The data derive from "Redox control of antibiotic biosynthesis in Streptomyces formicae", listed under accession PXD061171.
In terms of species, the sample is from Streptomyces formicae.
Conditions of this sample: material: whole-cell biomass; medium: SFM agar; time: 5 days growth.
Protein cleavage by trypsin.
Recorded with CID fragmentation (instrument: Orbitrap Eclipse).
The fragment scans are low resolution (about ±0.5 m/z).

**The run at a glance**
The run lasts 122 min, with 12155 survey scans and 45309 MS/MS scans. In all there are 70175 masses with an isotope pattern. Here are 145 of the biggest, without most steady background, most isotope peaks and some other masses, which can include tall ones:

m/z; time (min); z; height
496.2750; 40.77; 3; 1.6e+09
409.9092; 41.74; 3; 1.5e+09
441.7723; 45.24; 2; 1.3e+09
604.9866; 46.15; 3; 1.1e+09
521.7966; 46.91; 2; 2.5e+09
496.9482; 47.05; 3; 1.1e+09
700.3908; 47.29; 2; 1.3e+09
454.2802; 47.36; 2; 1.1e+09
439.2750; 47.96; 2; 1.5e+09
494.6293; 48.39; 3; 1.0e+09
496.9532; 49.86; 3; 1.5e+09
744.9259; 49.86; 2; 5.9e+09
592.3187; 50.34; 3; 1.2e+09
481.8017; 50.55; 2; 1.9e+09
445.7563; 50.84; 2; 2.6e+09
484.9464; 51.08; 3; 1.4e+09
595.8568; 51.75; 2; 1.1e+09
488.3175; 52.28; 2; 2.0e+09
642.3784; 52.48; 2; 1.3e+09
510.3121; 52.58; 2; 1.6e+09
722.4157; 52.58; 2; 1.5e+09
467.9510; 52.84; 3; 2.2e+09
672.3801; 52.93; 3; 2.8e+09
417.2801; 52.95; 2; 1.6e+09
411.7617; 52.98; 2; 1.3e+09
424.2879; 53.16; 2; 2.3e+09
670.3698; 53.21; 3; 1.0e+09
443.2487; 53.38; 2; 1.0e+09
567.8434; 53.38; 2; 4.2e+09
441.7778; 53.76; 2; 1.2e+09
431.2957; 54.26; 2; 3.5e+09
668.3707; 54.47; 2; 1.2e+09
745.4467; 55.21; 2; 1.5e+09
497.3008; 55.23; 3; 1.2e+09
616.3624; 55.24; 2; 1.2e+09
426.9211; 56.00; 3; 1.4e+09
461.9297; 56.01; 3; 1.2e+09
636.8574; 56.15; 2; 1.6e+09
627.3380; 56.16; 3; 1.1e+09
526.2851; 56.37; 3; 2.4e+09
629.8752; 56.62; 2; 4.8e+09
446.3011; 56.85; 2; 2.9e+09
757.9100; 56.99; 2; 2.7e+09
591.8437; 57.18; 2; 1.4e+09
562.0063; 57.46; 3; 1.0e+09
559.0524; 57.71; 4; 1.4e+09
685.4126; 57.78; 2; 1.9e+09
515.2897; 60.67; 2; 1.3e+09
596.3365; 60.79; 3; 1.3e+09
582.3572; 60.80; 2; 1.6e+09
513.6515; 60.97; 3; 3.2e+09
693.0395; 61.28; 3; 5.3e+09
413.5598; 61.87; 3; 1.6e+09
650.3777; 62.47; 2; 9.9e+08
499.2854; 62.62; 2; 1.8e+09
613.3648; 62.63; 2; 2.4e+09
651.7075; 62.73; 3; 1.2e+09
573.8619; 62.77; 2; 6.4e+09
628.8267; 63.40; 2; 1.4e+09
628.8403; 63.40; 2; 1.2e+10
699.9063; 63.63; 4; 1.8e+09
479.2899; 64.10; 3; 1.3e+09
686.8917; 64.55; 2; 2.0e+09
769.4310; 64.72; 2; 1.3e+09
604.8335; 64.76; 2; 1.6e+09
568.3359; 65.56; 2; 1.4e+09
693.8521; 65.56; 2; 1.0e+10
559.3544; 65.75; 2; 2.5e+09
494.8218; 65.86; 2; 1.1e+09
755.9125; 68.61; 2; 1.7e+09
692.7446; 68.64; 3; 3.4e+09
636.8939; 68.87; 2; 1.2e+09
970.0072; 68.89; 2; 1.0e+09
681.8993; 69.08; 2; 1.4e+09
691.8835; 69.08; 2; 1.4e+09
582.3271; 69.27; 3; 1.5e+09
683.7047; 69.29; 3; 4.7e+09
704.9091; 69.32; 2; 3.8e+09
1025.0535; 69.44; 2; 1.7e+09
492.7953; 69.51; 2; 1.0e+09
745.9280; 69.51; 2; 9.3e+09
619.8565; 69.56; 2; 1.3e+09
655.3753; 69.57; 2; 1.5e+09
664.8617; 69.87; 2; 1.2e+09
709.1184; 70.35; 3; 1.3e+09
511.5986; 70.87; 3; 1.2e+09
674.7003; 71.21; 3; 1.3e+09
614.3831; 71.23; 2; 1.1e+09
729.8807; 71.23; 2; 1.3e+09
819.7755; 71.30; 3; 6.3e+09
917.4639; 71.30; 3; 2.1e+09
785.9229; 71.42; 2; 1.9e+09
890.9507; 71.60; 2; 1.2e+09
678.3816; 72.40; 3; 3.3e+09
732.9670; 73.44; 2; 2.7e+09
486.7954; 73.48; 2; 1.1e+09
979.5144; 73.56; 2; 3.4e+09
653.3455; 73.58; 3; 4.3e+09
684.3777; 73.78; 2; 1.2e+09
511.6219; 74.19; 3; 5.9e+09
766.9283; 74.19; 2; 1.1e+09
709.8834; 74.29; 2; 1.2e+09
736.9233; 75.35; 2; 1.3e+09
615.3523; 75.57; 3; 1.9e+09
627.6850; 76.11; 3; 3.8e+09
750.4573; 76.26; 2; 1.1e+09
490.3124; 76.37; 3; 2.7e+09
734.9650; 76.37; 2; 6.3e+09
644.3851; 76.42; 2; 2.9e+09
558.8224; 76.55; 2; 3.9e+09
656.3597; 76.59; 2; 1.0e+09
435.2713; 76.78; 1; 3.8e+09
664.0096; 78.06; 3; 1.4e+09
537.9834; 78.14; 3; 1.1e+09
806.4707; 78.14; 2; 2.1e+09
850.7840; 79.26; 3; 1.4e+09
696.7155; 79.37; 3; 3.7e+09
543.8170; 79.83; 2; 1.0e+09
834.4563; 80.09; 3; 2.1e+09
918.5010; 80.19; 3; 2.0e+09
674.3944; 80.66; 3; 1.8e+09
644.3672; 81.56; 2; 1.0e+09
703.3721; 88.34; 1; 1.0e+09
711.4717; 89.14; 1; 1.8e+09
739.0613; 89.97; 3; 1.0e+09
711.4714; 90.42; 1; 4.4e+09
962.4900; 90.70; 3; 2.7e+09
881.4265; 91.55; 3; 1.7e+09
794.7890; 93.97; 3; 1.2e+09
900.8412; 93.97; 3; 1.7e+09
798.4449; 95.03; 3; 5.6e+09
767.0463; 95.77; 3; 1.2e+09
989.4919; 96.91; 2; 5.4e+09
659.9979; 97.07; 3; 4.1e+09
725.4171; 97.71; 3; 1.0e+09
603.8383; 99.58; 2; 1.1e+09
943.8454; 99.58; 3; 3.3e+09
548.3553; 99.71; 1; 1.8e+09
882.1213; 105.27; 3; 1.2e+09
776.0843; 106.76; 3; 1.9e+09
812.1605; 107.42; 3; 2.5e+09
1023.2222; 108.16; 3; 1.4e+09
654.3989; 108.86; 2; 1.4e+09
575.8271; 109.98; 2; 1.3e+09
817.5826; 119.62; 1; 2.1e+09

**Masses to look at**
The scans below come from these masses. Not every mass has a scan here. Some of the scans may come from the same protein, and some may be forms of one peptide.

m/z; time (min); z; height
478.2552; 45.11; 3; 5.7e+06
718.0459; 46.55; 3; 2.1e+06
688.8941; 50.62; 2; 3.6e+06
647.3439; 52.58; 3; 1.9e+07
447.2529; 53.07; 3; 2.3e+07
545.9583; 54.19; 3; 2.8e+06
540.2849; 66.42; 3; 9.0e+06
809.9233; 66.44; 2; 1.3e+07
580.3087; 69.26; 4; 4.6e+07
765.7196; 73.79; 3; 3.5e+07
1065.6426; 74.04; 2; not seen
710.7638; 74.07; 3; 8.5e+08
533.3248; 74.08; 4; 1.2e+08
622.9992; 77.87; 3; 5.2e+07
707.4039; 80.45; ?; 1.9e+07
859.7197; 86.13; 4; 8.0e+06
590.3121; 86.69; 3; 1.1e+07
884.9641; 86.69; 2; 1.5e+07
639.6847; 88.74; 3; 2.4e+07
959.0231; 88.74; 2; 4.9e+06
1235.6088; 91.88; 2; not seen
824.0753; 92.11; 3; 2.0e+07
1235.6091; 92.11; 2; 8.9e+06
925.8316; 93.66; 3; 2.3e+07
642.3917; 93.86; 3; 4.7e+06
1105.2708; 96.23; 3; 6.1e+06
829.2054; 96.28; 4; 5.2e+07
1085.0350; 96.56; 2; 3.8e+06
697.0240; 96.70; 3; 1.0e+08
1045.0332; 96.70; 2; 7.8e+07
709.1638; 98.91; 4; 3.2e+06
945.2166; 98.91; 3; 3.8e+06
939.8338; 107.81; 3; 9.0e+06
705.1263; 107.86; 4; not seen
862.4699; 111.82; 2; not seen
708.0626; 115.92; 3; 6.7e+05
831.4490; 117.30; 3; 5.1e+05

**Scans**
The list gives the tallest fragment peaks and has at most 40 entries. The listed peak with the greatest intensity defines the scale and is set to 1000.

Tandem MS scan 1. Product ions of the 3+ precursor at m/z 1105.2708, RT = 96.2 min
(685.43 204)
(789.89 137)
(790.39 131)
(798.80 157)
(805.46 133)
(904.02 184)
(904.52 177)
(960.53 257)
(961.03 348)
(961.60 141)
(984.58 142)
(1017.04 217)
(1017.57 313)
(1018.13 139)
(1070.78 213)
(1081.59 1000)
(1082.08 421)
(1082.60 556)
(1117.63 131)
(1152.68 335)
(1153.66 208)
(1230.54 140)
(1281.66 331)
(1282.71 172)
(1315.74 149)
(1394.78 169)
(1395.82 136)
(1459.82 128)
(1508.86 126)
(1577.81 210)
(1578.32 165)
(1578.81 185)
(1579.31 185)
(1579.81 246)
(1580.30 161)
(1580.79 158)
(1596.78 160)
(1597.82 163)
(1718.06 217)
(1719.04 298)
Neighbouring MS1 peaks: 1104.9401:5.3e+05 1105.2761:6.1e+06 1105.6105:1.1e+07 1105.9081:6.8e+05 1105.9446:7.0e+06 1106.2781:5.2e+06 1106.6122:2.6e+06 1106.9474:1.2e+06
Labelled peaks:
685.43: y(3) +SFK(+304.21)
984.58: y(6) +EGI
1281.66: y(9) +EAP
1394.78: y(10) +I
1718.06: y(13) +PIL
805.46: b(5)
1459.82: b(11)
1596.78: b(12) +H
798.80: b(12)^2
904.02: b(14)^2 +PI
960.53: b(15)^2 +L
1017.04: b(16)^2 +I
1230.54: b(20)^2
1579.81: b(12)-NH3
789.89: b(12)-H2O^2
1152.68: y(8) or b(8)
1282.71: y(9)+i
1395.82: y(10)+i
1597.82: b(12)+i
Best candidate: (+304.21)-GSNLEFSLGYSHPILIEAPEGISFK(+304.21)
Est. probability: 99%
Source protein: Large ribosomal subunit protein uL6 (rplF, A0A291QE32)

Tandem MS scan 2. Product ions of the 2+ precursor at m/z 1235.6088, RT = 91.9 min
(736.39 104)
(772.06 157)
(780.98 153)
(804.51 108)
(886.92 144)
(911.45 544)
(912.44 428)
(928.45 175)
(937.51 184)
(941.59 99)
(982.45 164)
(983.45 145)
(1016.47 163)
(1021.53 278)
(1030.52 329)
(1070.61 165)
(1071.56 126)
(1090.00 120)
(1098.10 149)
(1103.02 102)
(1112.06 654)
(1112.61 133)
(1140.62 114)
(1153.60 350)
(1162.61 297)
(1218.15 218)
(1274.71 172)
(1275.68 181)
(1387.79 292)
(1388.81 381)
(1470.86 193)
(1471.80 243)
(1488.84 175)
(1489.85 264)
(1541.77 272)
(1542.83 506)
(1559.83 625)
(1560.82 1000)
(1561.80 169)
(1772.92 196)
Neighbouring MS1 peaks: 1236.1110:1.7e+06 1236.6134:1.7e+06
Labelled peaks:
911.45: y(7)
982.45: y(8) +A
804.51: b(5)
941.59: b(6) +H
1070.61: b(7) +E
1274.71: b(9) +GF
1387.79: b(10) +L
1488.84: b(11) +T
1559.83: b(12) +A
1030.52: b(16)^2
1470.86: b(11)-H2O
1541.77: b(12)-H2O
1071.56: b(7)+i
Best candidate: (+304.21)-SIGLEHEGFLTAPDTWYTE
Est. probability: 99%
Source protein: N-acetylmuramoyl-L-alanine amidase (KY5_7686c, A0A291QMJ0)

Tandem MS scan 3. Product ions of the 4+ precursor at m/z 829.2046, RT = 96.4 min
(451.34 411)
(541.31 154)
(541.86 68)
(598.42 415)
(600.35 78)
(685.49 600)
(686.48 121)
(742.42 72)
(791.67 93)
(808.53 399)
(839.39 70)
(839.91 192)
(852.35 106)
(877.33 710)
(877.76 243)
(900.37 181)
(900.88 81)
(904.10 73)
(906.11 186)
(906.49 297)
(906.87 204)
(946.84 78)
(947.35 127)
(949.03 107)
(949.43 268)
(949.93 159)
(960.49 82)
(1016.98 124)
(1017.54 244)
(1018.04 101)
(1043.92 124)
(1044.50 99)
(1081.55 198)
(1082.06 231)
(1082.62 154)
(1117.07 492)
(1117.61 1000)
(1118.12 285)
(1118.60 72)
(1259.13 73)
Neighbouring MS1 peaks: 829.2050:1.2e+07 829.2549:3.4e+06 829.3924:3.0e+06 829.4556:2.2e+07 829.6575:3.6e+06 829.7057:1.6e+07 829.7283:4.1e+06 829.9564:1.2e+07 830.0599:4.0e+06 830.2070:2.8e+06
The same neutral mass as scan 1, at another charge and at about the same time. Recurring here: scan 1's b(14)^2, b(15)^2, b(16)^2 and y(3).
Labelled peaks:
451.34: y(1) +K(+304.21)
598.42: y(2) +F
685.49: y(3) +S
541.31: y(7)^2
904.10: b(14)^2
960.49: b(15)^2 +L
1017.54: b(16)^2 +I
1117.07: b(18)^2 +EA
1259.13: b(21)^2 +PEG
1082.06: b(17)^2 or y(17)^2
686.48: y(3)+i
Best candidate: (+304.21)-GSNLEFSLGYSHPILIEAPEGISFK(+304.21)
Est. probability: 90%
Source protein: Large ribosomal subunit protein uL6 (rplF, A0A291QE32)

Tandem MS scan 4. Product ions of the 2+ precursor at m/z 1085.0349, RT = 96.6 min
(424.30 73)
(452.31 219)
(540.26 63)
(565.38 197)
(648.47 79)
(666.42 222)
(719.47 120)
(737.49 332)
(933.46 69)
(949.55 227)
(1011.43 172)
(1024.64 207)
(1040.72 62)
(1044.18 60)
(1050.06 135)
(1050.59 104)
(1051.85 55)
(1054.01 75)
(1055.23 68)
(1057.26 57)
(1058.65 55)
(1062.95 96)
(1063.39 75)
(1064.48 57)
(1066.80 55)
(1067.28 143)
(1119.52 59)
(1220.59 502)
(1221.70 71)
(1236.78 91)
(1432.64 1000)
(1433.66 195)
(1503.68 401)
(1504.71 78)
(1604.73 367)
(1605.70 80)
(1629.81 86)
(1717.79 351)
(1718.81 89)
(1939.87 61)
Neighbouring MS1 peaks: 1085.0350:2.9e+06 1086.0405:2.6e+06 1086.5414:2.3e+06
Labelled peaks:
540.26: y(4)
933.46: y(7) +YTE
1119.52: y(8) +W
1220.59: y(9) +T
1432.64: y(11) +PD
1503.68: y(12) +A
1604.73: y(13) +T
1717.79: y(14) +L
452.31: b(1) +(+304.21)-F
565.38: b(2) +L
666.42: b(3) +T
737.49: b(4) +A
949.55: b(6) +PD
1050.59: b(7) +T
1236.78: b(8) +W
1629.81: b(11) +YTE
648.47: b(3)-H2O
719.47: b(4)-H2O
424.30: a(1)
1221.70: y(9)+i
1433.66: y(11)+i
1504.71: y(12)+i
1605.70: y(13)+i
1718.81: y(14)+i
Best candidate: (+304.21)-FLTAPDTWYTEAMYR
Est. probability: 99%
Source protein: N-acetylmuramoyl-L-alanine amidase (KY5_7686c, A0A291QMJ0)

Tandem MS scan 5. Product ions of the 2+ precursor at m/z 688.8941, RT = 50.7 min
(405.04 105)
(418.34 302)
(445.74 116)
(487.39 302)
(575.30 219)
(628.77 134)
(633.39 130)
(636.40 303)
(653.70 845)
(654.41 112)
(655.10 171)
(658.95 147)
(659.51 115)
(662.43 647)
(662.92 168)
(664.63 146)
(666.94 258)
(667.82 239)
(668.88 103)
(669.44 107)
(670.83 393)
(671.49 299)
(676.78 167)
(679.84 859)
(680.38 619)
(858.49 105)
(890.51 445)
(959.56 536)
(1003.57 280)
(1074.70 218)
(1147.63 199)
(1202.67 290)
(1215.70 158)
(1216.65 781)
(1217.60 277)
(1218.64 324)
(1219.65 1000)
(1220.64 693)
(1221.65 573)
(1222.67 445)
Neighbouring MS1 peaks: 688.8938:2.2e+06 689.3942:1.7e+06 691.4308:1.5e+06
Labelled peaks:
487.39: y(4)
858.49: y(7) +NQE
959.56: y(8) +T
418.34: b(1) +(+304.21)-L
633.39: b(3) +TN
890.51: b(5) +QE
1003.57: b(6) +L
1074.70: b(7) +A
1202.67: b(8) +Q
679.84: p-H2O^2
Best candidate: (+304.21)-LTNQELAQR
Est. probability: 99%
Source protein: Transcriptional regulator, AsnC family (KY5_1005, A0A291Q3C7)

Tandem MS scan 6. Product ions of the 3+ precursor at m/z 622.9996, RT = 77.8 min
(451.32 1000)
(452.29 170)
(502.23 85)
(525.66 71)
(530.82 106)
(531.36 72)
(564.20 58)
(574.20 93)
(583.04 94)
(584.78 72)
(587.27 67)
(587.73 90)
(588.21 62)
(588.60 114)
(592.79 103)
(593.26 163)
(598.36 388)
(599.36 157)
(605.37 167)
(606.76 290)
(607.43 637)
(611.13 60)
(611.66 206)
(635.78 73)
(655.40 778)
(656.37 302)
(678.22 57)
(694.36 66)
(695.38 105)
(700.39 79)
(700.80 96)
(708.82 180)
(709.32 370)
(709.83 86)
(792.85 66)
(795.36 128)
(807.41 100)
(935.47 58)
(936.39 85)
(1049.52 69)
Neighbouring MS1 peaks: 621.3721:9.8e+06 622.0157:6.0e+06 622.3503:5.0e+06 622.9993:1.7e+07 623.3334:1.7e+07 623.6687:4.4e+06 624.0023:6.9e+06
Labelled peaks:
451.32: y(1) +K(+304.21)
598.36: y(2) +F
655.40: y(3) +G
530.82: y(6)^2 +QNY
587.73: y(7)^2 +L
694.36: b(6)
807.41: b(7) +L
935.47: b(8) +Q
1049.52: b(9) +N
606.76: b(10)^2 +Y
709.32: b(12)^2 +GF
605.37: b(5)-H2O
452.29: y(1)+i
599.36: y(2)+i
656.37: y(3)+i
Best candidate: EHAVWALQNYGFK(+304.21)
Est. probability: 99%
Source protein: 3-isopropylmalate dehydratase small subunit (leuD, A0A291QGB7)

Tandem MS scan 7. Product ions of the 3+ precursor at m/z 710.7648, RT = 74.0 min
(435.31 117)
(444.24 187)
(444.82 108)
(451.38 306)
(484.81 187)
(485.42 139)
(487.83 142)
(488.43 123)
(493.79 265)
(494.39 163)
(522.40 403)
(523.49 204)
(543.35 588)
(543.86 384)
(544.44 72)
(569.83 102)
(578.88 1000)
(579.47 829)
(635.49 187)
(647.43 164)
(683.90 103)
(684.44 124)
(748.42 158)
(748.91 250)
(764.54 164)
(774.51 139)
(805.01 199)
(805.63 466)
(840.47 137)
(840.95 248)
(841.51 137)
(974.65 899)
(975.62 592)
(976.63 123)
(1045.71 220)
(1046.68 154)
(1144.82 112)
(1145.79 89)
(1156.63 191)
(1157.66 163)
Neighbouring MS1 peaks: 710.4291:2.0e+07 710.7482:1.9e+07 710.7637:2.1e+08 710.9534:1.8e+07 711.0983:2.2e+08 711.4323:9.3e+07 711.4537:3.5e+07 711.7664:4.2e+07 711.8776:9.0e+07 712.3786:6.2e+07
Labelled peaks:
451.38: y(1) +K(+304.21)
522.40: y(2) +A
635.49: y(3) +I
764.54: y(4) +E
974.65: y(6) +PI
487.83: y(6)^2
1045.71: y(7) +A
1144.82: y(8) +V
444.24: b(6)^2
493.79: b(7)^2 +V
543.35: b(8)^2 +V
1156.63: b(9) +A
578.88: b(9)^2
683.90: b(11)^2 +PI
748.91: b(12)^2 +E
805.01: b(13)^2 +I
840.47: b(14)^2 +A
484.81: b(7)-H2O^2
569.83: b(9)-H2O^2
975.62: y(6)+i
1046.68: y(7)+i
1145.79: y(8)+i
1157.66: b(9)+i
Best candidate: (+304.21)-GSLSHTVVAPIEIAK(+304.21)
Est. probability: 99%
Source protein: Large ribosomal subunit protein uL6 (rplF, A0A291QE32)

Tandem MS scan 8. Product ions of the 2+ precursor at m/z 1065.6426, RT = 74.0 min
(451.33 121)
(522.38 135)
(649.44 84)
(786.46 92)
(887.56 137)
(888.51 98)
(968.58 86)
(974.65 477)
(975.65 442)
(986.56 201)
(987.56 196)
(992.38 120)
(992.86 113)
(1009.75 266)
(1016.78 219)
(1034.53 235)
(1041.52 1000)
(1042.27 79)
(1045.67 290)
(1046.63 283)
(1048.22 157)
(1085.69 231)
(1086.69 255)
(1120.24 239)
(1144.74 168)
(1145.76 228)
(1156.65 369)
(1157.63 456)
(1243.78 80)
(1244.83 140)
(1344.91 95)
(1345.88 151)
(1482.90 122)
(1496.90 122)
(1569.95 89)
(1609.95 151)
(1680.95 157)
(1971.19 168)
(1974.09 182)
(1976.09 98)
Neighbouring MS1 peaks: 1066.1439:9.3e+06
Same neutral mass as scan 7, at another charge and at about the same time. Recurring here: scan 7's b(9), y(1), y(2), y(6), y(7) and y(8).
Labelled peaks:
451.33: y(1) +K(+304.21)
522.38: y(2) +A
974.65: y(6)
1045.67: y(7) +A
1144.74: y(8) +V
1243.78: y(9) +V
1344.91: y(10) +T
649.44: b(4)
786.46: b(5) +H
887.56: b(6) +T
986.56: b(7) +V
1085.69: b(8) +V
1156.65: b(9) +A
968.58: b(7)-H2O
888.51: b(6)+i
Best candidate: (+304.21)-GSLSHTVVAPIEIAK(+304.21)
Est. probability: 99%
Source protein: Large ribosomal subunit protein uL6 (rplF, A0A291QE32)

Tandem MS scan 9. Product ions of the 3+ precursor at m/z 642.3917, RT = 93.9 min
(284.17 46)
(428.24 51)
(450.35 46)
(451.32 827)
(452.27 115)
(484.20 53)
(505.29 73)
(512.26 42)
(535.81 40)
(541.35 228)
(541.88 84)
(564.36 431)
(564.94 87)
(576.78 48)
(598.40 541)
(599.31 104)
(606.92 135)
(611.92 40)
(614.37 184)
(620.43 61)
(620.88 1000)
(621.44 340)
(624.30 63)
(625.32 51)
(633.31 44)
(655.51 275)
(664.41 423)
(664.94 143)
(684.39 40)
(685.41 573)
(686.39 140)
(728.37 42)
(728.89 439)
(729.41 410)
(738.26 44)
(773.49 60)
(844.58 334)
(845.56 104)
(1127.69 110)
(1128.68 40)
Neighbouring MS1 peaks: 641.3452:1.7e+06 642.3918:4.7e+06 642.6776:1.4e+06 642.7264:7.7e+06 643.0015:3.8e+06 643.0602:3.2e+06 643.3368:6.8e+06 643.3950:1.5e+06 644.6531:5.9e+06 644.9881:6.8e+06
Relative to scan 3, the neutral mass is about 1388.64 Da lighter. Recurring here: that scan's y(1), y(2), y(3) and y(7)^2. Moved by the same mass, divided by the ion's charge: scan 3's b(21)^2 to 564.36 (b(8)^2 here).
Labelled peaks:
451.32: y(1) +K(+304.21)
598.40: y(2) +F
685.41: y(3) +S
428.24: y(5)^2 +GI
541.35: y(7)^2 +PE
576.78: y(8)^2 +A
773.49: b(4)
844.58: b(5) +A
535.81: b(7)^2 +PE
1127.69: b(8) +G
564.36: b(8)^2
620.88: b(9)^2 +I
664.41: b(10)^2 +S
611.92: b(9)-H2O^2
655.51: b(10)-H2O^2
728.89: b(11)-H2O^2
452.27: y(1)+i
599.31: y(2)+i
686.39: y(3)+i
845.56: b(5)+i
1128.68: b(8)+i
Best candidate: (+304.21)-ILIEAPEGISFK(+304.21)
Est. probability: 99%
Source protein: Large ribosomal subunit protein uL6 (rplF, A0A291QE32)

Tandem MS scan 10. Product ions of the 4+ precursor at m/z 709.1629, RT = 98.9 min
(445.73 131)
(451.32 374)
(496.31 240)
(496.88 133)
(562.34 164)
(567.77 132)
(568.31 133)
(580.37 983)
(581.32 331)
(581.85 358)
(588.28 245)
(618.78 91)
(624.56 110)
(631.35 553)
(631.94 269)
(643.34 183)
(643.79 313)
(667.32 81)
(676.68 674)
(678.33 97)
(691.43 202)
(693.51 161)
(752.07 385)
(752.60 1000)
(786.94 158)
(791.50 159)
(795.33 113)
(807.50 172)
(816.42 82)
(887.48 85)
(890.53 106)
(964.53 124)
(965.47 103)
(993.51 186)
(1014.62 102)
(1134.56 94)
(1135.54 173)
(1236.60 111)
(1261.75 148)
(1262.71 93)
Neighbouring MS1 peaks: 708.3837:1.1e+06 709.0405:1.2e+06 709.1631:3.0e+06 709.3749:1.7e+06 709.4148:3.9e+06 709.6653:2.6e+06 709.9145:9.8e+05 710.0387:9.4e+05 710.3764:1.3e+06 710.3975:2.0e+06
Labelled peaks:
451.32: y(1) +K(+304.21)
580.37: y(2) +E
631.35: y(10)^2
1236.60: y(17)^2
816.42: b(9)^2
562.34: y(2)-H2O
581.32: y(2)+i
Best candidate: (+304.21)-GYWEK(+304.21)LSTGGSVAVPLEK(+304.21)
Est. probability: 90%
Source protein: VOC family protein (J4032_35585, A0ABY3WTV2)

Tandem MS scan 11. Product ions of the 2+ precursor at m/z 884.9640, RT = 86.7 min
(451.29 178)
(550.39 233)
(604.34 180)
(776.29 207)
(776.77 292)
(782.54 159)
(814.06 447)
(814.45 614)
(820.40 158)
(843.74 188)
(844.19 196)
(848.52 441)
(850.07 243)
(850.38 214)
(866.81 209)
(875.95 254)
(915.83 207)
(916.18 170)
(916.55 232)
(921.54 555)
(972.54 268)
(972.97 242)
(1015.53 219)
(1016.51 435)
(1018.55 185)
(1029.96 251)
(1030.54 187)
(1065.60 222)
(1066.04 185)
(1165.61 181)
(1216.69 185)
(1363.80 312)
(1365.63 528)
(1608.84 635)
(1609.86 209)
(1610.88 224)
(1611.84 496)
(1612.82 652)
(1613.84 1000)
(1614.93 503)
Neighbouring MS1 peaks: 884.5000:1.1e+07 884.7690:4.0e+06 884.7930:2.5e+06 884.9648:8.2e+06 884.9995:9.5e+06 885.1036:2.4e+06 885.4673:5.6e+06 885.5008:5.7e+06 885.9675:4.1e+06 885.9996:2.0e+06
Labelled peaks:
850.38: y(7)
921.54: y(8) +A
1165.61: y(10) +ED
1365.63: y(12) +AE
604.34: b(3) +(+304.21)-VAE
848.52: b(5) +ED
1018.55: b(7) +AV
820.40: a(5)
875.95: p-H2O^2
Best candidate: (+304.21)-VAEEDAVLGVFC(+57.02)R
Est. probability: 90%
Source protein: Enoyl-CoA hydratase (KY5_1887c, A0A291Q5Y6)

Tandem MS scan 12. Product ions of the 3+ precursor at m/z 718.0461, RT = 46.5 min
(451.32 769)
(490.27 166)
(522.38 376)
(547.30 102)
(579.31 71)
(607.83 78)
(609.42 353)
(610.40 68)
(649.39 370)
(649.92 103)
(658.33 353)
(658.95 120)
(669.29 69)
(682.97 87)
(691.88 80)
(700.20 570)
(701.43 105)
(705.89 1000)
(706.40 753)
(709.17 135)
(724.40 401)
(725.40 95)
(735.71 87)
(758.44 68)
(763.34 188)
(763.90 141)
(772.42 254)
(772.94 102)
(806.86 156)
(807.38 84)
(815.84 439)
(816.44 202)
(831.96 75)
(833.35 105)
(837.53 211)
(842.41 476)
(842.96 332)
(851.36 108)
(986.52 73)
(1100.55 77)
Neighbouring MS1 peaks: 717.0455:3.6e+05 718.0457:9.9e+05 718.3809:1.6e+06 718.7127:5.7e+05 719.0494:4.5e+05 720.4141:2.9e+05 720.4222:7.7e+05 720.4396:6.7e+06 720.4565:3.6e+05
Labelled peaks:
451.32: y(1) +K(+304.21)
522.38: y(2) +A
609.42: y(3) +S
724.40: y(4) +D
837.53: y(5) +L
669.29: y(13)^2
831.96: y(18)^2
490.27: b(2) +(+304.21)-GQ
547.30: b(3) +G
758.44: b(6) +PGG
986.52: b(10)
1100.55: b(12) +GG
579.31: b(13)^2 +G
607.83: b(14)^2 +G
658.33: b(15)^2 +T
772.42: b(17)^2 +LD
815.84: b(18)^2 +S
851.36: b(19)^2 +A
649.39: b(15)-H2O^2
705.89: b(16)-H2O^2
763.34: b(17)-H2O^2
806.86: b(18)-H2O^2
842.41: b(19)-H2O^2
610.40: y(3)+i
725.40: y(4)+i
Best candidate: (+304.21)-GQGPGGGGGGGGGGTLDSAK(+304.21)
Est. probability: 99%
Source protein: Lipoprotein (KY5_7457, A0A291QM08)

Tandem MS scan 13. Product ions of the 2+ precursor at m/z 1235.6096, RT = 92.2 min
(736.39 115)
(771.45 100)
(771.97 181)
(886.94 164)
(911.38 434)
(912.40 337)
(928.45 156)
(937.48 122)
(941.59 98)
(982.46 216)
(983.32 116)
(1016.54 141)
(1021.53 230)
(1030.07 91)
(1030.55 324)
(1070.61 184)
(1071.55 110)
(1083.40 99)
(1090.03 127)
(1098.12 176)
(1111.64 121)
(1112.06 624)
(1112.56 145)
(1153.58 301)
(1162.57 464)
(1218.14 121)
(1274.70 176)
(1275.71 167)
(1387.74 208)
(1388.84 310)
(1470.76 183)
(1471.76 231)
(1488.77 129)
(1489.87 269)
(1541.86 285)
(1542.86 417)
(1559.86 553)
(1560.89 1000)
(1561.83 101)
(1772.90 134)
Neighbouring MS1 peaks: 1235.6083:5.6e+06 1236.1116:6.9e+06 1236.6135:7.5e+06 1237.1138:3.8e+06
The same precursor as scan 2 and at about the same time. Recurring here: that scan's b(7), b(9), b(10), b(11), b(12), b(16)^2, y(7) and y(8).
Labelled peaks:
911.38: y(7)
982.46: y(8) +A
1083.40: y(9) +T
941.59: b(6)
1070.61: b(7) +E
1274.70: b(9) +GF
1387.74: b(10) +L
1488.77: b(11) +T
1559.86: b(12) +A
1030.07: b(16)^2
1111.64: b(17)^2 +Y
1162.57: b(18)^2 +T
1470.76: b(11)-H2O
1541.86: b(12)-H2O
983.32: y(8)+i
1071.55: b(7)+i
1275.71: b(9)+i
Best candidate: (+304.21)-SIGLEHEGFLTAPDTWYTE
Est. probability: 99%
Source protein: N-acetylmuramoyl-L-alanine amidase (KY5_7686c, A0A291QMJ0)

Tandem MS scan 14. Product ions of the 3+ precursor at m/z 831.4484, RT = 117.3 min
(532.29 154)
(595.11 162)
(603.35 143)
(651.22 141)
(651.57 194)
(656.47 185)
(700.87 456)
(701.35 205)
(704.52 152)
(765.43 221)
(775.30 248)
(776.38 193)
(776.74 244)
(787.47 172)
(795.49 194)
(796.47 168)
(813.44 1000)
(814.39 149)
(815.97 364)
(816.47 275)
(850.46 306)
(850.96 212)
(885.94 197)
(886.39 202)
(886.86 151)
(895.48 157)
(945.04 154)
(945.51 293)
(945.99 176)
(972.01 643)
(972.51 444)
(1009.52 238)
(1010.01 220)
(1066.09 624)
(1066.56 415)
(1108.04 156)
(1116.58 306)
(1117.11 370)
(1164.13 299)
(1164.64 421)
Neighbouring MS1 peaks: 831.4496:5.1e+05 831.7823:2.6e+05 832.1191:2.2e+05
Labelled peaks:
532.29: y(5)
603.35: y(6) +A
704.52: y(7) +T
775.30: y(8) +A
700.87: b(11)^2
765.43: b(12)^2 +E
815.97: b(13)^2 +T
895.48: b(15)^2 +SA
945.99: b(16)^2 +T
1009.52: b(18)^2 +AG
1066.09: b(19)^2 +L
1116.58: b(20)^2 +T
850.46: b(14)-H2O^2
972.01: b(17)-H2O^2
1164.13: b(21)-H2O^2
Best candidate: (+304.21)-DDVAAVLAELVETSATAGLTLE
Est. probability: 60%
Source protein: Cytosine deaminase (KY5_4766c, A0A291QE80), if the peptide is right

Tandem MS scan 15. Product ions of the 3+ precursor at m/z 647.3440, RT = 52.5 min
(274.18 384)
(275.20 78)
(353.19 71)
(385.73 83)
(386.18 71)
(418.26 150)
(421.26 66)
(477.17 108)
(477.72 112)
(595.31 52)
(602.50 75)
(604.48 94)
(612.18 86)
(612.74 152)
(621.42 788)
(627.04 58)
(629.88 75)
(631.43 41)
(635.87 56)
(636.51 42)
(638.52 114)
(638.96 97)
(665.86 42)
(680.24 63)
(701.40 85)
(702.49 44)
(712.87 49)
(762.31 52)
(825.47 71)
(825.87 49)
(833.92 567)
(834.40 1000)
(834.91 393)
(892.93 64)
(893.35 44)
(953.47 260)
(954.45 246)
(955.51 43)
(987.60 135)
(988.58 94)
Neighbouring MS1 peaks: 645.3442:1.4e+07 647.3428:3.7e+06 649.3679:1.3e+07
Labelled peaks:
274.18: y(2) +VR
604.48: y(5) +SQD
953.47: y(8) +PDH
477.72: y(8)^2
418.26: b(1) +(+304.21)-I
602.50: b(3) +PS
701.40: b(4) +V
987.60: b(7) +SAQ
834.40: b(13)^2
702.49: b(4)+i
988.58: b(7)+i
Best candidate: (+304.21)-IPSVSAQPDHSQDVR
Est. probability: 99%
Source protein: Acetylornithine deacetylase/Succinyl-diaminopimelate desuccinylase-related deacylase (KY5_5305, A0A291QFT8)

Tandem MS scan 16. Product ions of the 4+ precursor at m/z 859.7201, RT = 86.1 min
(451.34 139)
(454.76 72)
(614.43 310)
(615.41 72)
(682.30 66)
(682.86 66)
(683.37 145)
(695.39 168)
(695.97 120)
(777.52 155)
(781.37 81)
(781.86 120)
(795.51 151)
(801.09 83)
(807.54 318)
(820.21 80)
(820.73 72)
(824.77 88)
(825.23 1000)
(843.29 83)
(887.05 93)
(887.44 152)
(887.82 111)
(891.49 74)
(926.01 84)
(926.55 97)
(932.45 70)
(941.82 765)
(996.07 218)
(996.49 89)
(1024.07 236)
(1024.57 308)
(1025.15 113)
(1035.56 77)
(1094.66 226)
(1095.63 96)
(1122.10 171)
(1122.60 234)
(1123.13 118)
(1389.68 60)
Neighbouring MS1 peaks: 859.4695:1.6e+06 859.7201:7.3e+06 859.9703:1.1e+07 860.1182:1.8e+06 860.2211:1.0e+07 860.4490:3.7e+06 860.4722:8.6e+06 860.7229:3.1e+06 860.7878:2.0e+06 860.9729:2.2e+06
Labelled peaks:
451.34: y(1) +K(+304.21)
614.43: y(2) +Y
777.52: y(3) +Y
891.49: y(4) +N
1035.56: y(6) +GS
1389.68: y(10)
695.39: y(10)^2
1122.60: y(18)^2
781.86: y(19)^3 +V
682.30: b(3) +(+304.21)-YDV
795.51: b(4) +L
454.76: b(5)^2 +L
1094.66: b(7) +AD
926.01: b(14)^2
1024.57: b(16)^2 +PV
683.37: b(16)^3
887.44: b(23)^3
941.82: b(24)^3 +Y
996.07: b(25)^3 +Y
615.41: y(2)+i
1095.63: b(7)+i
Best candidate: (+304.21)-YDVLLADVPGIRPHPVPDAAGSNYYK(+304.21)
Est. probability: 99%
Source protein: Aminotransferase, DegT family (KY5_6967c, A0A291QKK9)

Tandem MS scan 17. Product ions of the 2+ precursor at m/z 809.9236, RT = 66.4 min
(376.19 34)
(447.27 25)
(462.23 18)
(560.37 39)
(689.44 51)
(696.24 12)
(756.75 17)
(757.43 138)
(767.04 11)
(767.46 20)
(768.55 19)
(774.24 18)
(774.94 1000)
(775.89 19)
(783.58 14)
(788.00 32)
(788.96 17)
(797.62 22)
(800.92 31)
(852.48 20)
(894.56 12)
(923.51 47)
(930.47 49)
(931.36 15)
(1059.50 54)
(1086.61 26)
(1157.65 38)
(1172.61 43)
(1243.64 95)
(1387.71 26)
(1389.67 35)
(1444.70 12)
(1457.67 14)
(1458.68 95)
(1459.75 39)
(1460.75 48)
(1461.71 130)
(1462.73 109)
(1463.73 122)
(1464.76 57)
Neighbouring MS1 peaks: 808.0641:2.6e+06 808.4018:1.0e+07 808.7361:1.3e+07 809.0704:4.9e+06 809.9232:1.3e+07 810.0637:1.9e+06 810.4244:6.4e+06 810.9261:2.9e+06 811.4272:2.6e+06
Labelled peaks:
462.23: y(4)
767.46: y(7) +AYA
930.47: y(8) +Y
1059.50: y(9) +E
1172.61: y(10) +L
1243.64: y(11) +A
376.19: b(1) +(+304.21)-A
447.27: b(2) +A
560.37: b(3) +L
689.44: b(4) +E
852.48: b(5) +Y
923.51: b(6) +A
1086.61: b(7) +Y
1157.65: b(8) +A
1387.71: b(10) +TE
1444.70: b(11) +G
800.92: p-H2O^2
931.36: y(8)+i
Best candidate: (+304.21)-AALEYAYATEGR
Est. probability: 99%
Source protein: Adenylyl cyclase class-3 (KY5_3165c, A0A291Q9N2)

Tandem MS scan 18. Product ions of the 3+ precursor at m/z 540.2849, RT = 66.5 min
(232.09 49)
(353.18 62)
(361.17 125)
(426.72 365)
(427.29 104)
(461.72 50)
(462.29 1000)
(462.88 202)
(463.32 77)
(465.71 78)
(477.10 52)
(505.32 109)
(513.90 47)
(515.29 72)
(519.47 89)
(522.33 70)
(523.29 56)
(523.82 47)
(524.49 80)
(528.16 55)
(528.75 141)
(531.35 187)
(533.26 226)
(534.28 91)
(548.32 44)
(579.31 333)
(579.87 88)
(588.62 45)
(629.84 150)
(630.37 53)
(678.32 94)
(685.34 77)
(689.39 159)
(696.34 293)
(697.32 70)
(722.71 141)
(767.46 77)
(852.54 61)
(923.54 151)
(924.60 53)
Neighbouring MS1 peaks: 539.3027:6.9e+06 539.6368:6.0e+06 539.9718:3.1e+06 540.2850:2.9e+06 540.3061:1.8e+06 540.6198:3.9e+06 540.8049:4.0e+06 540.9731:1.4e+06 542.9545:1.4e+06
Same neutral mass as scan 17, at another charge and at about the same time. Recurring here: scan 17's b(4), b(5), b(6) and y(7).
Labelled peaks:
232.09: y(2) +GR
361.17: y(3) +E
533.26: y(5) +AT
696.34: y(6) +Y
767.46: y(7) +A
465.71: y(8)^2 +Y
689.39: b(4)
852.54: b(5) +Y
426.72: b(5)^2
923.54: b(6) +A
579.31: b(8)^2 +YA
629.84: b(9)^2 +T
722.71: b(11)^2 +EG
515.29: y(5)-H2O
678.32: y(6)-H2O
685.34: b(10)-H2O^2
462.29: y(4) or b(6)^2
534.28: y(5)+i
697.32: y(6)+i
924.60: b(6)+i
Best candidate: (+304.21)-AALEYAYATEGR
Est. probability: 99%
Source protein: Adenylyl cyclase class-3 (KY5_3165c, A0A291Q9N2)

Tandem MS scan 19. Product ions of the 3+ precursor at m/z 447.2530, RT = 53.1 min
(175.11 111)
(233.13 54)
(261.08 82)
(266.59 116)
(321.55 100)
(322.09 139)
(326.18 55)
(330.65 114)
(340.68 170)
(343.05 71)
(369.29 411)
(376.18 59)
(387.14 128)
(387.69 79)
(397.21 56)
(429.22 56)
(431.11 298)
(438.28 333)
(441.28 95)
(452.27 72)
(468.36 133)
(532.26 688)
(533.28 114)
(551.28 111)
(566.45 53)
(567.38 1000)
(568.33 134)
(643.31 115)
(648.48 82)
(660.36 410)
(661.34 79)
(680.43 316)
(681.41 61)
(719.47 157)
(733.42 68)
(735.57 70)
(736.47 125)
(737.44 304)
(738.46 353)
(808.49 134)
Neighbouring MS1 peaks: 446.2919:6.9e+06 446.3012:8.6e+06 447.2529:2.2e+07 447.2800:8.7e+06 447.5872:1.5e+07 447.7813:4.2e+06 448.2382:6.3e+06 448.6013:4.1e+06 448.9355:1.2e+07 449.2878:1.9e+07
Labelled peaks:
175.11: y(1) +R
369.29: y(3) +GH
532.26: y(4) +Y
266.59: y(4)^2
660.36: y(5) +Q
330.65: y(5)^2
387.14: y(6)^2 +I
468.36: b(1) +(+304.21)-Y
567.38: b(2) +V
680.43: b(3) +I
808.49: b(4) +Q
643.31: y(5)-NH3
441.28: p-H2O^3
533.28: y(4)+i
568.33: b(2)+i
661.34: y(5)+i
681.41: b(3)+i
Best candidate: (+304.21)-YVIQYGHR
Est. probability: 99%
Source protein: N-acetylmuramoyl-L-alanine amidase (KY5_7686c, A0A291QMJ0)

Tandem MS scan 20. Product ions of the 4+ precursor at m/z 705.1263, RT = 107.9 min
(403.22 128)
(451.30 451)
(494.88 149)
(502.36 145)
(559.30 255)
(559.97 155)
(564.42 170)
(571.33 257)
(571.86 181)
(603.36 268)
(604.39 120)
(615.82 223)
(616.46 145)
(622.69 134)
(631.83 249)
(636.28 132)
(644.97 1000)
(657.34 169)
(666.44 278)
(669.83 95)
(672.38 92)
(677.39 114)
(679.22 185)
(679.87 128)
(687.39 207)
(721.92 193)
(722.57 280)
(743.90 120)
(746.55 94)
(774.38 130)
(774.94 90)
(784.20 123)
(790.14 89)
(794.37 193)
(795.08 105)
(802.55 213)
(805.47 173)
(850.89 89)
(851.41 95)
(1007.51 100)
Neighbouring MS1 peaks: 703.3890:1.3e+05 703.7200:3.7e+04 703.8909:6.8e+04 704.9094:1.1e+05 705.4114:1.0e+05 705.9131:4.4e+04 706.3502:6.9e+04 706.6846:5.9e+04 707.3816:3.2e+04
Labelled peaks:
403.22: y(3) +DLR
502.36: y(4) +V
603.36: y(5) +T
743.90: y(13)^2
794.37: y(14)^2 +T
850.89: y(15)^2 +L
802.55: b(5)
604.39: y(5)+i
Best candidate: (+304.21)-VVDALWELTESEPQAEITVDLR
Est. probability: 90%
Source protein: 3-isopropylmalate dehydratase small subunit (leuD, A0A291QGB7)

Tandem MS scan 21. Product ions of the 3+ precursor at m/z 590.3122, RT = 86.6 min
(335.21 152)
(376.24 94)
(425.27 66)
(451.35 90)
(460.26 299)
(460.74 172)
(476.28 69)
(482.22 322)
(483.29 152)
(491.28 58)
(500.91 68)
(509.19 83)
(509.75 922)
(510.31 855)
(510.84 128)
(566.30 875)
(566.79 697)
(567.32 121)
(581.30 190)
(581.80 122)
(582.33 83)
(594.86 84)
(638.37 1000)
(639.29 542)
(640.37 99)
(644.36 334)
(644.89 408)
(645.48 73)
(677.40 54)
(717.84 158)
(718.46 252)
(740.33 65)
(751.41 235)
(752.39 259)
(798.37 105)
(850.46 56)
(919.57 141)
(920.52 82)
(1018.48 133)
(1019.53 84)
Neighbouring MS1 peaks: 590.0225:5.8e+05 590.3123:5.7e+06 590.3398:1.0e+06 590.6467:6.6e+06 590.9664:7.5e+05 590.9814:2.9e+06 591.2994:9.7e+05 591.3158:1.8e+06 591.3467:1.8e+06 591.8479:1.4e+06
Labelled peaks:
335.21: y(2) +C(+57.02)R
482.22: y(3) +F
581.30: y(4) +V
638.37: y(5) +G
751.41: y(6) +L
850.46: y(7) +V
919.57: b(6)
460.26: b(6)^2
1018.48: b(7) +V
509.75: b(7)^2
566.30: b(8)^2 +L
594.86: b(9)^2 +G
644.36: b(10)^2 +V
717.84: b(11)^2 +F
798.37: b(12)^2 +C(+57.02)
451.35: b(6)-H2O^2
500.91: b(7)-H2O^2
376.24: y(6)^2 or a(1)
639.29: y(5)+i
920.52: b(6)+i
1019.53: b(7)+i
Best candidate: (+304.21)-VAEEDAVLGVFC(+57.02)R
Est. probability: 99%
Source protein: Enoyl-CoA hydratase (KY5_1887c, A0A291Q5Y6)

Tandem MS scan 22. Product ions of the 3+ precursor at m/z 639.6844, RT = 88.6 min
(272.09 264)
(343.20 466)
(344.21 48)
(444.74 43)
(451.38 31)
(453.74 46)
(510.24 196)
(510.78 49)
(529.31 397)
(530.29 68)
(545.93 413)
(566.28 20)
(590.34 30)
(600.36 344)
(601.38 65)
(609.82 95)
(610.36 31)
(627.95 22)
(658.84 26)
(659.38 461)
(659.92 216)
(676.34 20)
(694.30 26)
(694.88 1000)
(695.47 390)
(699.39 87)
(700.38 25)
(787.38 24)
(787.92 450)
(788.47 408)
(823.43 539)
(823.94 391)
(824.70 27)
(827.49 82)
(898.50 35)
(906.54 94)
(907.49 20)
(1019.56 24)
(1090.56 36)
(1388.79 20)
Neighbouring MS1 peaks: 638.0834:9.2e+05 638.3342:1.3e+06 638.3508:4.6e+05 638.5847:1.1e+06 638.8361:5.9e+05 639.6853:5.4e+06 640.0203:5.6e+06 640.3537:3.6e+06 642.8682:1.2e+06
Labelled peaks:
272.09: y(2) +PR
343.20: y(3) +A
529.31: y(4) +W
600.36: y(5) +A
699.39: y(6) +V
827.49: y(7) +Q
898.50: y(8) +A
676.34: b(3) +(+304.21)-EIE
906.54: b(5) +TE
453.74: b(5)^2
1019.56: b(6) +L
510.24: b(6)^2
1090.56: b(7) +A
545.93: b(7)^2
609.82: b(8)^2 +Q
659.38: b(9)^2 +V
1388.79: b(10) +A
694.88: b(10)^2
787.92: b(11)^2 +W
823.43: b(12)^2 +A
530.29: y(4)+i
601.38: y(5)+i
700.38: y(6)+i
907.49: b(5)+i
Best candidate: (+304.21)-EIETELAQVAWAPR
Est. probability: 99%
Source protein: GTPase Der (der, A0A291Q5A9)

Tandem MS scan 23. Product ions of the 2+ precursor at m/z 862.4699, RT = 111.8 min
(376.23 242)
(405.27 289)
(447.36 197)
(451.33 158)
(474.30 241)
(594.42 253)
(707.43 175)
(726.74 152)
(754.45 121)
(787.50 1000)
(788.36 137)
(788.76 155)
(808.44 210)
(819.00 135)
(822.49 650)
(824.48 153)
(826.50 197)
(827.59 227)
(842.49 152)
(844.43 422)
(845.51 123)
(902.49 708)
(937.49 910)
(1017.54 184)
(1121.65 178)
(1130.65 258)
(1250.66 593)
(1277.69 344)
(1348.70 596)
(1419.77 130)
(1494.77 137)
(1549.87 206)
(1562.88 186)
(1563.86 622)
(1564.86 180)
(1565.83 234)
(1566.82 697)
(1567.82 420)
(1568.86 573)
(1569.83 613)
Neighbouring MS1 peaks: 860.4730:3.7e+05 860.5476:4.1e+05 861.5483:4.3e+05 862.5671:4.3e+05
Labelled peaks:
474.30: y(3) +WLR
787.50: y(6) +LAE
902.49: y(7) +D
1017.54: y(8) +D
1130.65: y(9) +L
1277.69: y(10) +F
1348.70: y(11) +A
376.23: b(1) +(+304.21)-A
447.36: b(2) +A
594.42: b(3) +F
707.43: b(4) +L
822.49: b(5) +D
937.49: b(6) +D
1121.65: b(8) +LA
1250.66: b(9) +E
1549.87: b(11) +WL
788.36: y(6)+i
Best candidate: (+304.21)-AAFLDDLAEWLR
Est. probability: 99%
Source protein: Acetylornithine deacetylase/Succinyl-diaminopimelate desuccinylase-related deacylase (KY5_5305, A0A291QFT8)

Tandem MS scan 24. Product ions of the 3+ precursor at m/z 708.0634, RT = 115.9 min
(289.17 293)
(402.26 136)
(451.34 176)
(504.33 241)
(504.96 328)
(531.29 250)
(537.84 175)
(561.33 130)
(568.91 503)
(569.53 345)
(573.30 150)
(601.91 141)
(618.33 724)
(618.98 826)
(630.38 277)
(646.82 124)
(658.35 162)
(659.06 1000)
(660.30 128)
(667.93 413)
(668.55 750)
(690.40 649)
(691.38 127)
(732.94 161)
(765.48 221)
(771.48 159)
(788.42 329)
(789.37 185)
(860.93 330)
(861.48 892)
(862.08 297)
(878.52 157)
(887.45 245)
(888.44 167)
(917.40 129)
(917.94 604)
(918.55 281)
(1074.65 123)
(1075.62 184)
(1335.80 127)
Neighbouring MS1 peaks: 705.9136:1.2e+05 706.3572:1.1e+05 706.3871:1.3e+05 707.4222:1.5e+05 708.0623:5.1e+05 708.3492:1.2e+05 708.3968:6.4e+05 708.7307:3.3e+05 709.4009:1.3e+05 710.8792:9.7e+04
Labelled peaks:
289.17: y(2) +NR
402.26: y(3) +L
531.29: y(4) +E
788.42: y(6) +EQ
887.45: y(7) +V
765.48: b(4)
878.52: b(5) +L
504.33: b(6)^2 +E
568.91: b(7)^2 +E
618.33: b(8)^2 +V
667.93: b(9)^2 +V
860.93: b(12)^2 +EQE
917.94: b(13)^2 +L
659.06: b(9)-H2O^2
789.37: y(6)+i
888.44: y(7)+i
Best candidate: (+304.21)-LLYALEEVVEQELNR
Est. probability: 99%
Source protein: Putative acyl-[acyl-carrier-protein] desaturase DesA1 (KY5_7076c, A0A291QKU2)

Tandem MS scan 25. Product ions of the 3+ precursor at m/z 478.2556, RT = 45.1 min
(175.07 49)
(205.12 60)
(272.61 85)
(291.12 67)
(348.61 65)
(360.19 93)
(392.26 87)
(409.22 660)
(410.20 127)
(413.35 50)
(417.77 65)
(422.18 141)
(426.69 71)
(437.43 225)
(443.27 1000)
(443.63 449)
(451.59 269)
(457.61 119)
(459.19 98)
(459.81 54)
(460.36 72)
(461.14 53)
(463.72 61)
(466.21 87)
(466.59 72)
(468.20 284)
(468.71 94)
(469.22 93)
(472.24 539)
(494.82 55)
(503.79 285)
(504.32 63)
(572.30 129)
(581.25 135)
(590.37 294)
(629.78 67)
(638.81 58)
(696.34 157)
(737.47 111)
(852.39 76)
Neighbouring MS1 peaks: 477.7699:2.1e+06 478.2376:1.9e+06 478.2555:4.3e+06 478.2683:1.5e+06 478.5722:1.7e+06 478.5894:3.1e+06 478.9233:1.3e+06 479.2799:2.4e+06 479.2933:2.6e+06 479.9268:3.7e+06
Labelled peaks:
175.07: y(1) +R
409.22: y(3) +PH
205.12: y(3)^2
581.25: y(5) +TA
291.12: y(5)^2
696.34: y(6) +D
348.61: y(6)^2
422.18: y(7)^2 +F
392.26: b(1) +(+304.21)-S
590.37: b(3) +PT
737.47: b(4) +F
852.39: b(5) +D
426.69: b(5)^2
629.78: b(9)^2
413.35: y(7)-H2O^2
463.72: y(8)-H2O^2
572.30: b(3)-H2O
417.77: b(5)-H2O^2
468.20: b(6)-H2O^2
503.79: b(7)-H2O^2
472.24: p-H2O^3
410.20: y(3)+i
Best candidate: (+304.21)-SPTFDTAPHR
Est. probability: 99%
Source protein: N-acetylmuramoyl-L-alanine amidase (KY5_7686c, A0A291QMJ0)

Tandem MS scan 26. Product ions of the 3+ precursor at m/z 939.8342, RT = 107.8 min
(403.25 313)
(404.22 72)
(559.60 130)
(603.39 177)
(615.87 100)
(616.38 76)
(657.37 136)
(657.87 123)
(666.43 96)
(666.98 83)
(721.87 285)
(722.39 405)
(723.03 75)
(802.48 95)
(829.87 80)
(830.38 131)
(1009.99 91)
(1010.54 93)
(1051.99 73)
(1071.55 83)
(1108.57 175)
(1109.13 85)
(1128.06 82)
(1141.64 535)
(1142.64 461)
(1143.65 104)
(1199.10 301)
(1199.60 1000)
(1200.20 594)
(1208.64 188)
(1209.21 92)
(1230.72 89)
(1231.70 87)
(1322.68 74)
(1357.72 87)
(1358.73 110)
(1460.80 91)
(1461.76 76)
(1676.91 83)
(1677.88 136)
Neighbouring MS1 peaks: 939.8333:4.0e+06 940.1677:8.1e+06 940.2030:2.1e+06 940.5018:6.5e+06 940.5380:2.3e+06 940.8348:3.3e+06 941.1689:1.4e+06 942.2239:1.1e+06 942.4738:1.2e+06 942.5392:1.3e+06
Same neutral mass as scan 20, in a different charge state and at about the same time. The peaks in common include scan 20's b(5), y(3) and y(5).
Labelled peaks:
403.25: y(3) +DLR
603.39: y(5) +TV
1141.64: y(10)
1357.72: y(12) +SE
802.48: b(5)
1230.72: b(8) +WEL
615.87: b(8)^2
666.43: b(9)^2 +T
1460.80: b(10) +E
1676.91: b(12) +SE
1051.99: b(16)^2
1108.57: b(17)^2 +I
1322.68: b(21)^2
829.87: b(12)-H2O^2
1142.64: y(10)+i
1231.70: b(8)+i
1461.76: b(10)+i
Best candidate: (+304.21)-VVDALWELTESEPQAEITVDLR
Est. probability: 90%
Source protein: 3-isopropylmalate dehydratase small subunit (leuD, A0A291QGB7)

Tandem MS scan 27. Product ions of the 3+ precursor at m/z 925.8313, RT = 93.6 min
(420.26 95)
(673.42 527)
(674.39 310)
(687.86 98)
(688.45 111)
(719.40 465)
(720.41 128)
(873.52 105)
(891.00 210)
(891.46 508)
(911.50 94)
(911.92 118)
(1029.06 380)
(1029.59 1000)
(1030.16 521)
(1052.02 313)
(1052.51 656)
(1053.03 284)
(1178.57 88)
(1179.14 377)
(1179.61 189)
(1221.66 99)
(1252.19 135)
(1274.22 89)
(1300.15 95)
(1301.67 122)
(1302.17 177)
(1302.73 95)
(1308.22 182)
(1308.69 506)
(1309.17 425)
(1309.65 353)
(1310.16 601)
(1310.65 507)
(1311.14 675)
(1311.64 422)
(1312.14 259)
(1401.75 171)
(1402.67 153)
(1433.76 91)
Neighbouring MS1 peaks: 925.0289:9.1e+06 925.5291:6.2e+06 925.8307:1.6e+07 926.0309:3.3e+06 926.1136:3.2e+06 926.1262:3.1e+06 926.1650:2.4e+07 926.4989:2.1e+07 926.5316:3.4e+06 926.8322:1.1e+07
Labelled peaks:
673.42: y(7)
1401.75: y(14)
1029.06: y(19)^2
1178.57: y(22)^2 +ALD
420.26: b(1) +(+304.21)-D
719.40: b(4) +ALD
687.86: b(9)^2
1052.51: b(16)^2
1301.67: b(22)^2
720.41: b(4)+i
1402.67: y(14)+i
Best candidate: (+304.21)-DALDWTVLRPGMLTNDAGTGLVR
Est. probability: 60%
Source protein: Cytosine deaminase (KY5_4766c, A0A291QE80), if the peptide is right

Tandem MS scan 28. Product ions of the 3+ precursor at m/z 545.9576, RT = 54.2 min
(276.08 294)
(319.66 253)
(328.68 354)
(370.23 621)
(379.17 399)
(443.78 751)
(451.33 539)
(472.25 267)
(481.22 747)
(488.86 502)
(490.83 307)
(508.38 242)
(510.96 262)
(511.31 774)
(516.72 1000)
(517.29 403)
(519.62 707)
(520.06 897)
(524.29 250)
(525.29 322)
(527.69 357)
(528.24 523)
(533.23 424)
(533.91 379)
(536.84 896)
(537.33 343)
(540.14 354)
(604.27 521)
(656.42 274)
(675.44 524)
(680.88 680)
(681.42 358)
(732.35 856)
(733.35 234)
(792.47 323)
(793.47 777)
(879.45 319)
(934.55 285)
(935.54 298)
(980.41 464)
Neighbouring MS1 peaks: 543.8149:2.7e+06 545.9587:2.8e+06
Labelled peaks:
276.08: y(2) +PC(+57.02)
533.23: y(4) +TR
604.27: y(5) +A
675.44: y(6) +A
732.35: y(7) +G
879.45: y(8) +F
980.41: y(9) +T
490.83: y(9)^2
656.42: b(3) +(+304.21)-HTI
328.68: b(3)^2
379.17: b(4)^2 +T
481.22: b(6)^2 +FG
516.72: b(7)^2 +A
680.88: b(10)^2 +ATR
525.29: b(2)-H2O
319.66: b(3)-H2O^2
472.25: b(6)-H2O^2
540.14: p-H2O^3
733.35: y(7)+i
Best candidate: (+304.21)-HTITFGAATRPC(+57.02)
Est. probability: 99%
Source protein: Acetylornithine deacetylase/Succinyl-diaminopimelate desuccinylase-related deacylase (KY5_5305, A0A291QFT8)

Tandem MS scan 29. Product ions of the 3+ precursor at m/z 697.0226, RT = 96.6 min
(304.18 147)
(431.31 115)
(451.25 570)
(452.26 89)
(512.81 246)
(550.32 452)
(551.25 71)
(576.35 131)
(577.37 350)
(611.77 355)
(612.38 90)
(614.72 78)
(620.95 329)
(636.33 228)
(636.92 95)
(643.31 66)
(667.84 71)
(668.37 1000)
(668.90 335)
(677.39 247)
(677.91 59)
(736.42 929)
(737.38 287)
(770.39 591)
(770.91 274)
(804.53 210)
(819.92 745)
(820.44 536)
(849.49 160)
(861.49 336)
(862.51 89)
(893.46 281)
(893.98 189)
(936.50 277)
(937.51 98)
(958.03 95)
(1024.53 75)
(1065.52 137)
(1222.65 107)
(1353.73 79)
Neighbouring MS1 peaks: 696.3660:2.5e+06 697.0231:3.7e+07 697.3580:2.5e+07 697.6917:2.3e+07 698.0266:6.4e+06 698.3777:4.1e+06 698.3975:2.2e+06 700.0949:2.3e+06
Labelled peaks:
304.18: y(2) +ER
451.25: y(3) +F
550.32: y(4) +V
736.42: y(5) +W
849.49: y(6) +L
936.50: y(7) +S
1065.52: y(8) +E
614.72: y(9)^2 +Y
643.31: y(10)^2 +G
576.35: b(3) +(+304.21)-AAE
804.53: b(5) +DI
861.49: b(6) +G
431.31: b(6)^2
1024.53: b(7) +Y
512.81: b(7)^2
577.37: b(8)^2 +E
620.95: b(9)^2 +S
1353.73: b(10) +L
677.39: b(10)^2
770.39: b(11)^2 +W
819.92: b(12)^2 +V
893.46: b(13)^2 +F
958.03: b(14)^2 +E
1222.65: b(9)-H2O
611.77: b(9)-H2O^2
668.37: b(10)-H2O^2
452.26: y(3)+i
551.25: y(4)+i
737.38: y(5)+i
862.51: b(6)+i
937.51: y(7)+i
Best candidate: (+304.21)-AAEDIGYESLWVFER
Est. probability: 99%
Source protein: Hydride transferase 1 (KY5_1235, A0A291Q409)

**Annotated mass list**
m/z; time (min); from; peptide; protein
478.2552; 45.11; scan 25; (+304.21)-SPTFDTAPHR; N-acetylmuramoyl-L-alanine amidase (A0A291QMJ0)
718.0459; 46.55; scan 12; (+304.21)-GQGPGGGGGGGGGGTLDSAK(+304.21); Lipoprotein (A0A291QM08)
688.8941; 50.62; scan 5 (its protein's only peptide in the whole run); (+304.21)-LTNQELAQR; Transcriptional regulator, AsnC family (A0A291Q3C7) (rests on one peptide)
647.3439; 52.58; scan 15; (+304.21)-IPSVSAQPDHSQDVR; Acetylornithine deacetylase/Succinyl-diaminopimelate desuccinylase-related deacylase (A0A291QFT8)
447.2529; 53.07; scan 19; (+304.21)-YVIQYGHR; N-acetylmuramoyl-L-alanine amidase (A0A291QMJ0)
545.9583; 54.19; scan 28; (+304.21)-HTITFGAATRPC(+57.02); Acetylornithine deacetylase/Succinyl-diaminopimelate desuccinylase-related deacylase (A0A291QFT8)
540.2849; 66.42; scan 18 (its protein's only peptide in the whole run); (+304.21)-AALEYAYATEGR; Adenylyl cyclase class-3 (A0A291Q9N2) (rests on one peptide)
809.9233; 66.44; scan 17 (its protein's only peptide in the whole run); (+304.21)-AALEYAYATEGR; Adenylyl cyclase class-3 (A0A291Q9N2) (rests on one peptide)
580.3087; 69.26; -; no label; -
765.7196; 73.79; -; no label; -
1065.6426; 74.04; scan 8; (+304.21)-GSLSHTVVAPIEIAK(+304.21); rplF
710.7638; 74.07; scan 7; (+304.21)-GSLSHTVVAPIEIAK(+304.21); rplF
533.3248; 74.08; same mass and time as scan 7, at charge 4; (+304.21)-GSLSHTVVAPIEIAK(+304.21); rplF
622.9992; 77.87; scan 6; EHAVWALQNYGFK(+304.21); leuD
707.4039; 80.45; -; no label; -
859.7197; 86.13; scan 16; (+304.21)-YDVLLADVPGIRPHPVPDAAGSNYYK(+304.21); Aminotransferase, DegT family (A0A291QKK9)
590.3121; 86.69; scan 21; (+304.21)-VAEEDAVLGVFC(+57.02)R; Enoyl-CoA hydratase (A0A291Q5Y6)
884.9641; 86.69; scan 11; (+304.21)-VAEEDAVLGVFC(+57.02)R; Enoyl-CoA hydratase (A0A291Q5Y6)
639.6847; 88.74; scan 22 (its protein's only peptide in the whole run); (+304.21)-EIETELAQVAWAPR; der (rests on one peptide)
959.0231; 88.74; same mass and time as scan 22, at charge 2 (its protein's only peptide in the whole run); (+304.21)-EIETELAQVAWAPR; der (rests on one peptide)
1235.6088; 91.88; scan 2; (+304.21)-SIGLEHEGFLTAPDTWYTE; N-acetylmuramoyl-L-alanine amidase (A0A291QMJ0)
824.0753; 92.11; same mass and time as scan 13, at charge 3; (+304.21)-SIGLEHEGFLTAPDTWYTE; N-acetylmuramoyl-L-alanine amidase (A0A291QMJ0)
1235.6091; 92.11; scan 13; (+304.21)-SIGLEHEGFLTAPDTWYTE; N-acetylmuramoyl-L-alanine amidase (A0A291QMJ0)
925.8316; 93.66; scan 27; (+304.21)-DALDWTVLRPGMLTNDAGTGLVR (uncertain); Cytosine deaminase (A0A291QE80), if the peptide is right
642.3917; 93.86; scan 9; (+304.21)-ILIEAPEGISFK(+304.21); rplF
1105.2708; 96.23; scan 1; (+304.21)-GSNLEFSLGYSHPILIEAPEGISFK(+304.21); rplF
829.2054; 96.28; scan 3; (+304.21)-GSNLEFSLGYSHPILIEAPEGISFK(+304.21); rplF
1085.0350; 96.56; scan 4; (+304.21)-FLTAPDTWYTEAMYR; N-acetylmuramoyl-L-alanine amidase (A0A291QMJ0)
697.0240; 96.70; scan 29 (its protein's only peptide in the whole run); (+304.21)-AAEDIGYESLWVFER; Hydride transferase 1 (A0A291Q409) (rests on one peptide)
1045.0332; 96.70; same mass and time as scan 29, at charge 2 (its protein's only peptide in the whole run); (+304.21)-AAEDIGYESLWVFER; Hydride transferase 1 (A0A291Q409) (rests on one peptide)
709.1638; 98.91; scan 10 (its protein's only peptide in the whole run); (+304.21)-GYWEK(+304.21)LSTGGSVAVPLEK(+304.21); VOC family protein (A0ABY3WTV2) (rests on one peptide)
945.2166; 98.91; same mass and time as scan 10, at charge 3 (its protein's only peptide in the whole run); (+304.21)-GYWEK(+304.21)LSTGGSVAVPLEK(+304.21); VOC family protein (A0ABY3WTV2) (rests on one peptide)
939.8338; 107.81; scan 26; (+304.21)-VVDALWELTESEPQAEITVDLR; leuD
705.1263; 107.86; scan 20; (+304.21)-VVDALWELTESEPQAEITVDLR; leuD
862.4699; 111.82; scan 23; (+304.21)-AAFLDDLAEWLR; Acetylornithine deacetylase/Succinyl-diaminopimelate desuccinylase-related deacylase (A0A291QFT8)
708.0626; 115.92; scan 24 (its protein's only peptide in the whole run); (+304.21)-LLYALEEVVEQELNR; Putative acyl-[acyl-carrier-protein] desaturase DesA1 (A0A291QKU2) (rests on one peptide)
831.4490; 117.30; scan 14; (+304.21)-DDVAAVLAELVETSATAGLTLE (uncertain); Cytosine deaminase (A0A291QE80), if the peptide is right

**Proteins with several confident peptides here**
- Scans 1, 3, 7, 8 and 9: 3 peptides of Large ribosomal subunit protein uL6 (rplF, A0A291QE32). These scans cover residues 31-45 and 101-125 of its 179 residues.
- Scans 2, 4, 13, 19 and 25: 4 peptides of N-acetylmuramoyl-L-alanine amidase (KY5_7686c, A0A291QMJ0). These scans cover residues 361-383, 622-631 and 640-647 of its 663 residues.
- Scans 6, 20 and 26: 2 peptides of 3-isopropylmalate dehydratase small subunit (leuD, A0A291QGB7). These scans cover residues 78-90 and 119-140 of its 197 residues.
- Scans 15, 23 and 28: 3 peptides of Acetylornithine deacetylase/Succinyl-diaminopimelate desuccinylase-related deacylase (KY5_5305, A0A291QFT8). These scans cover residues 25-51 and 371-382 of its 474 residues.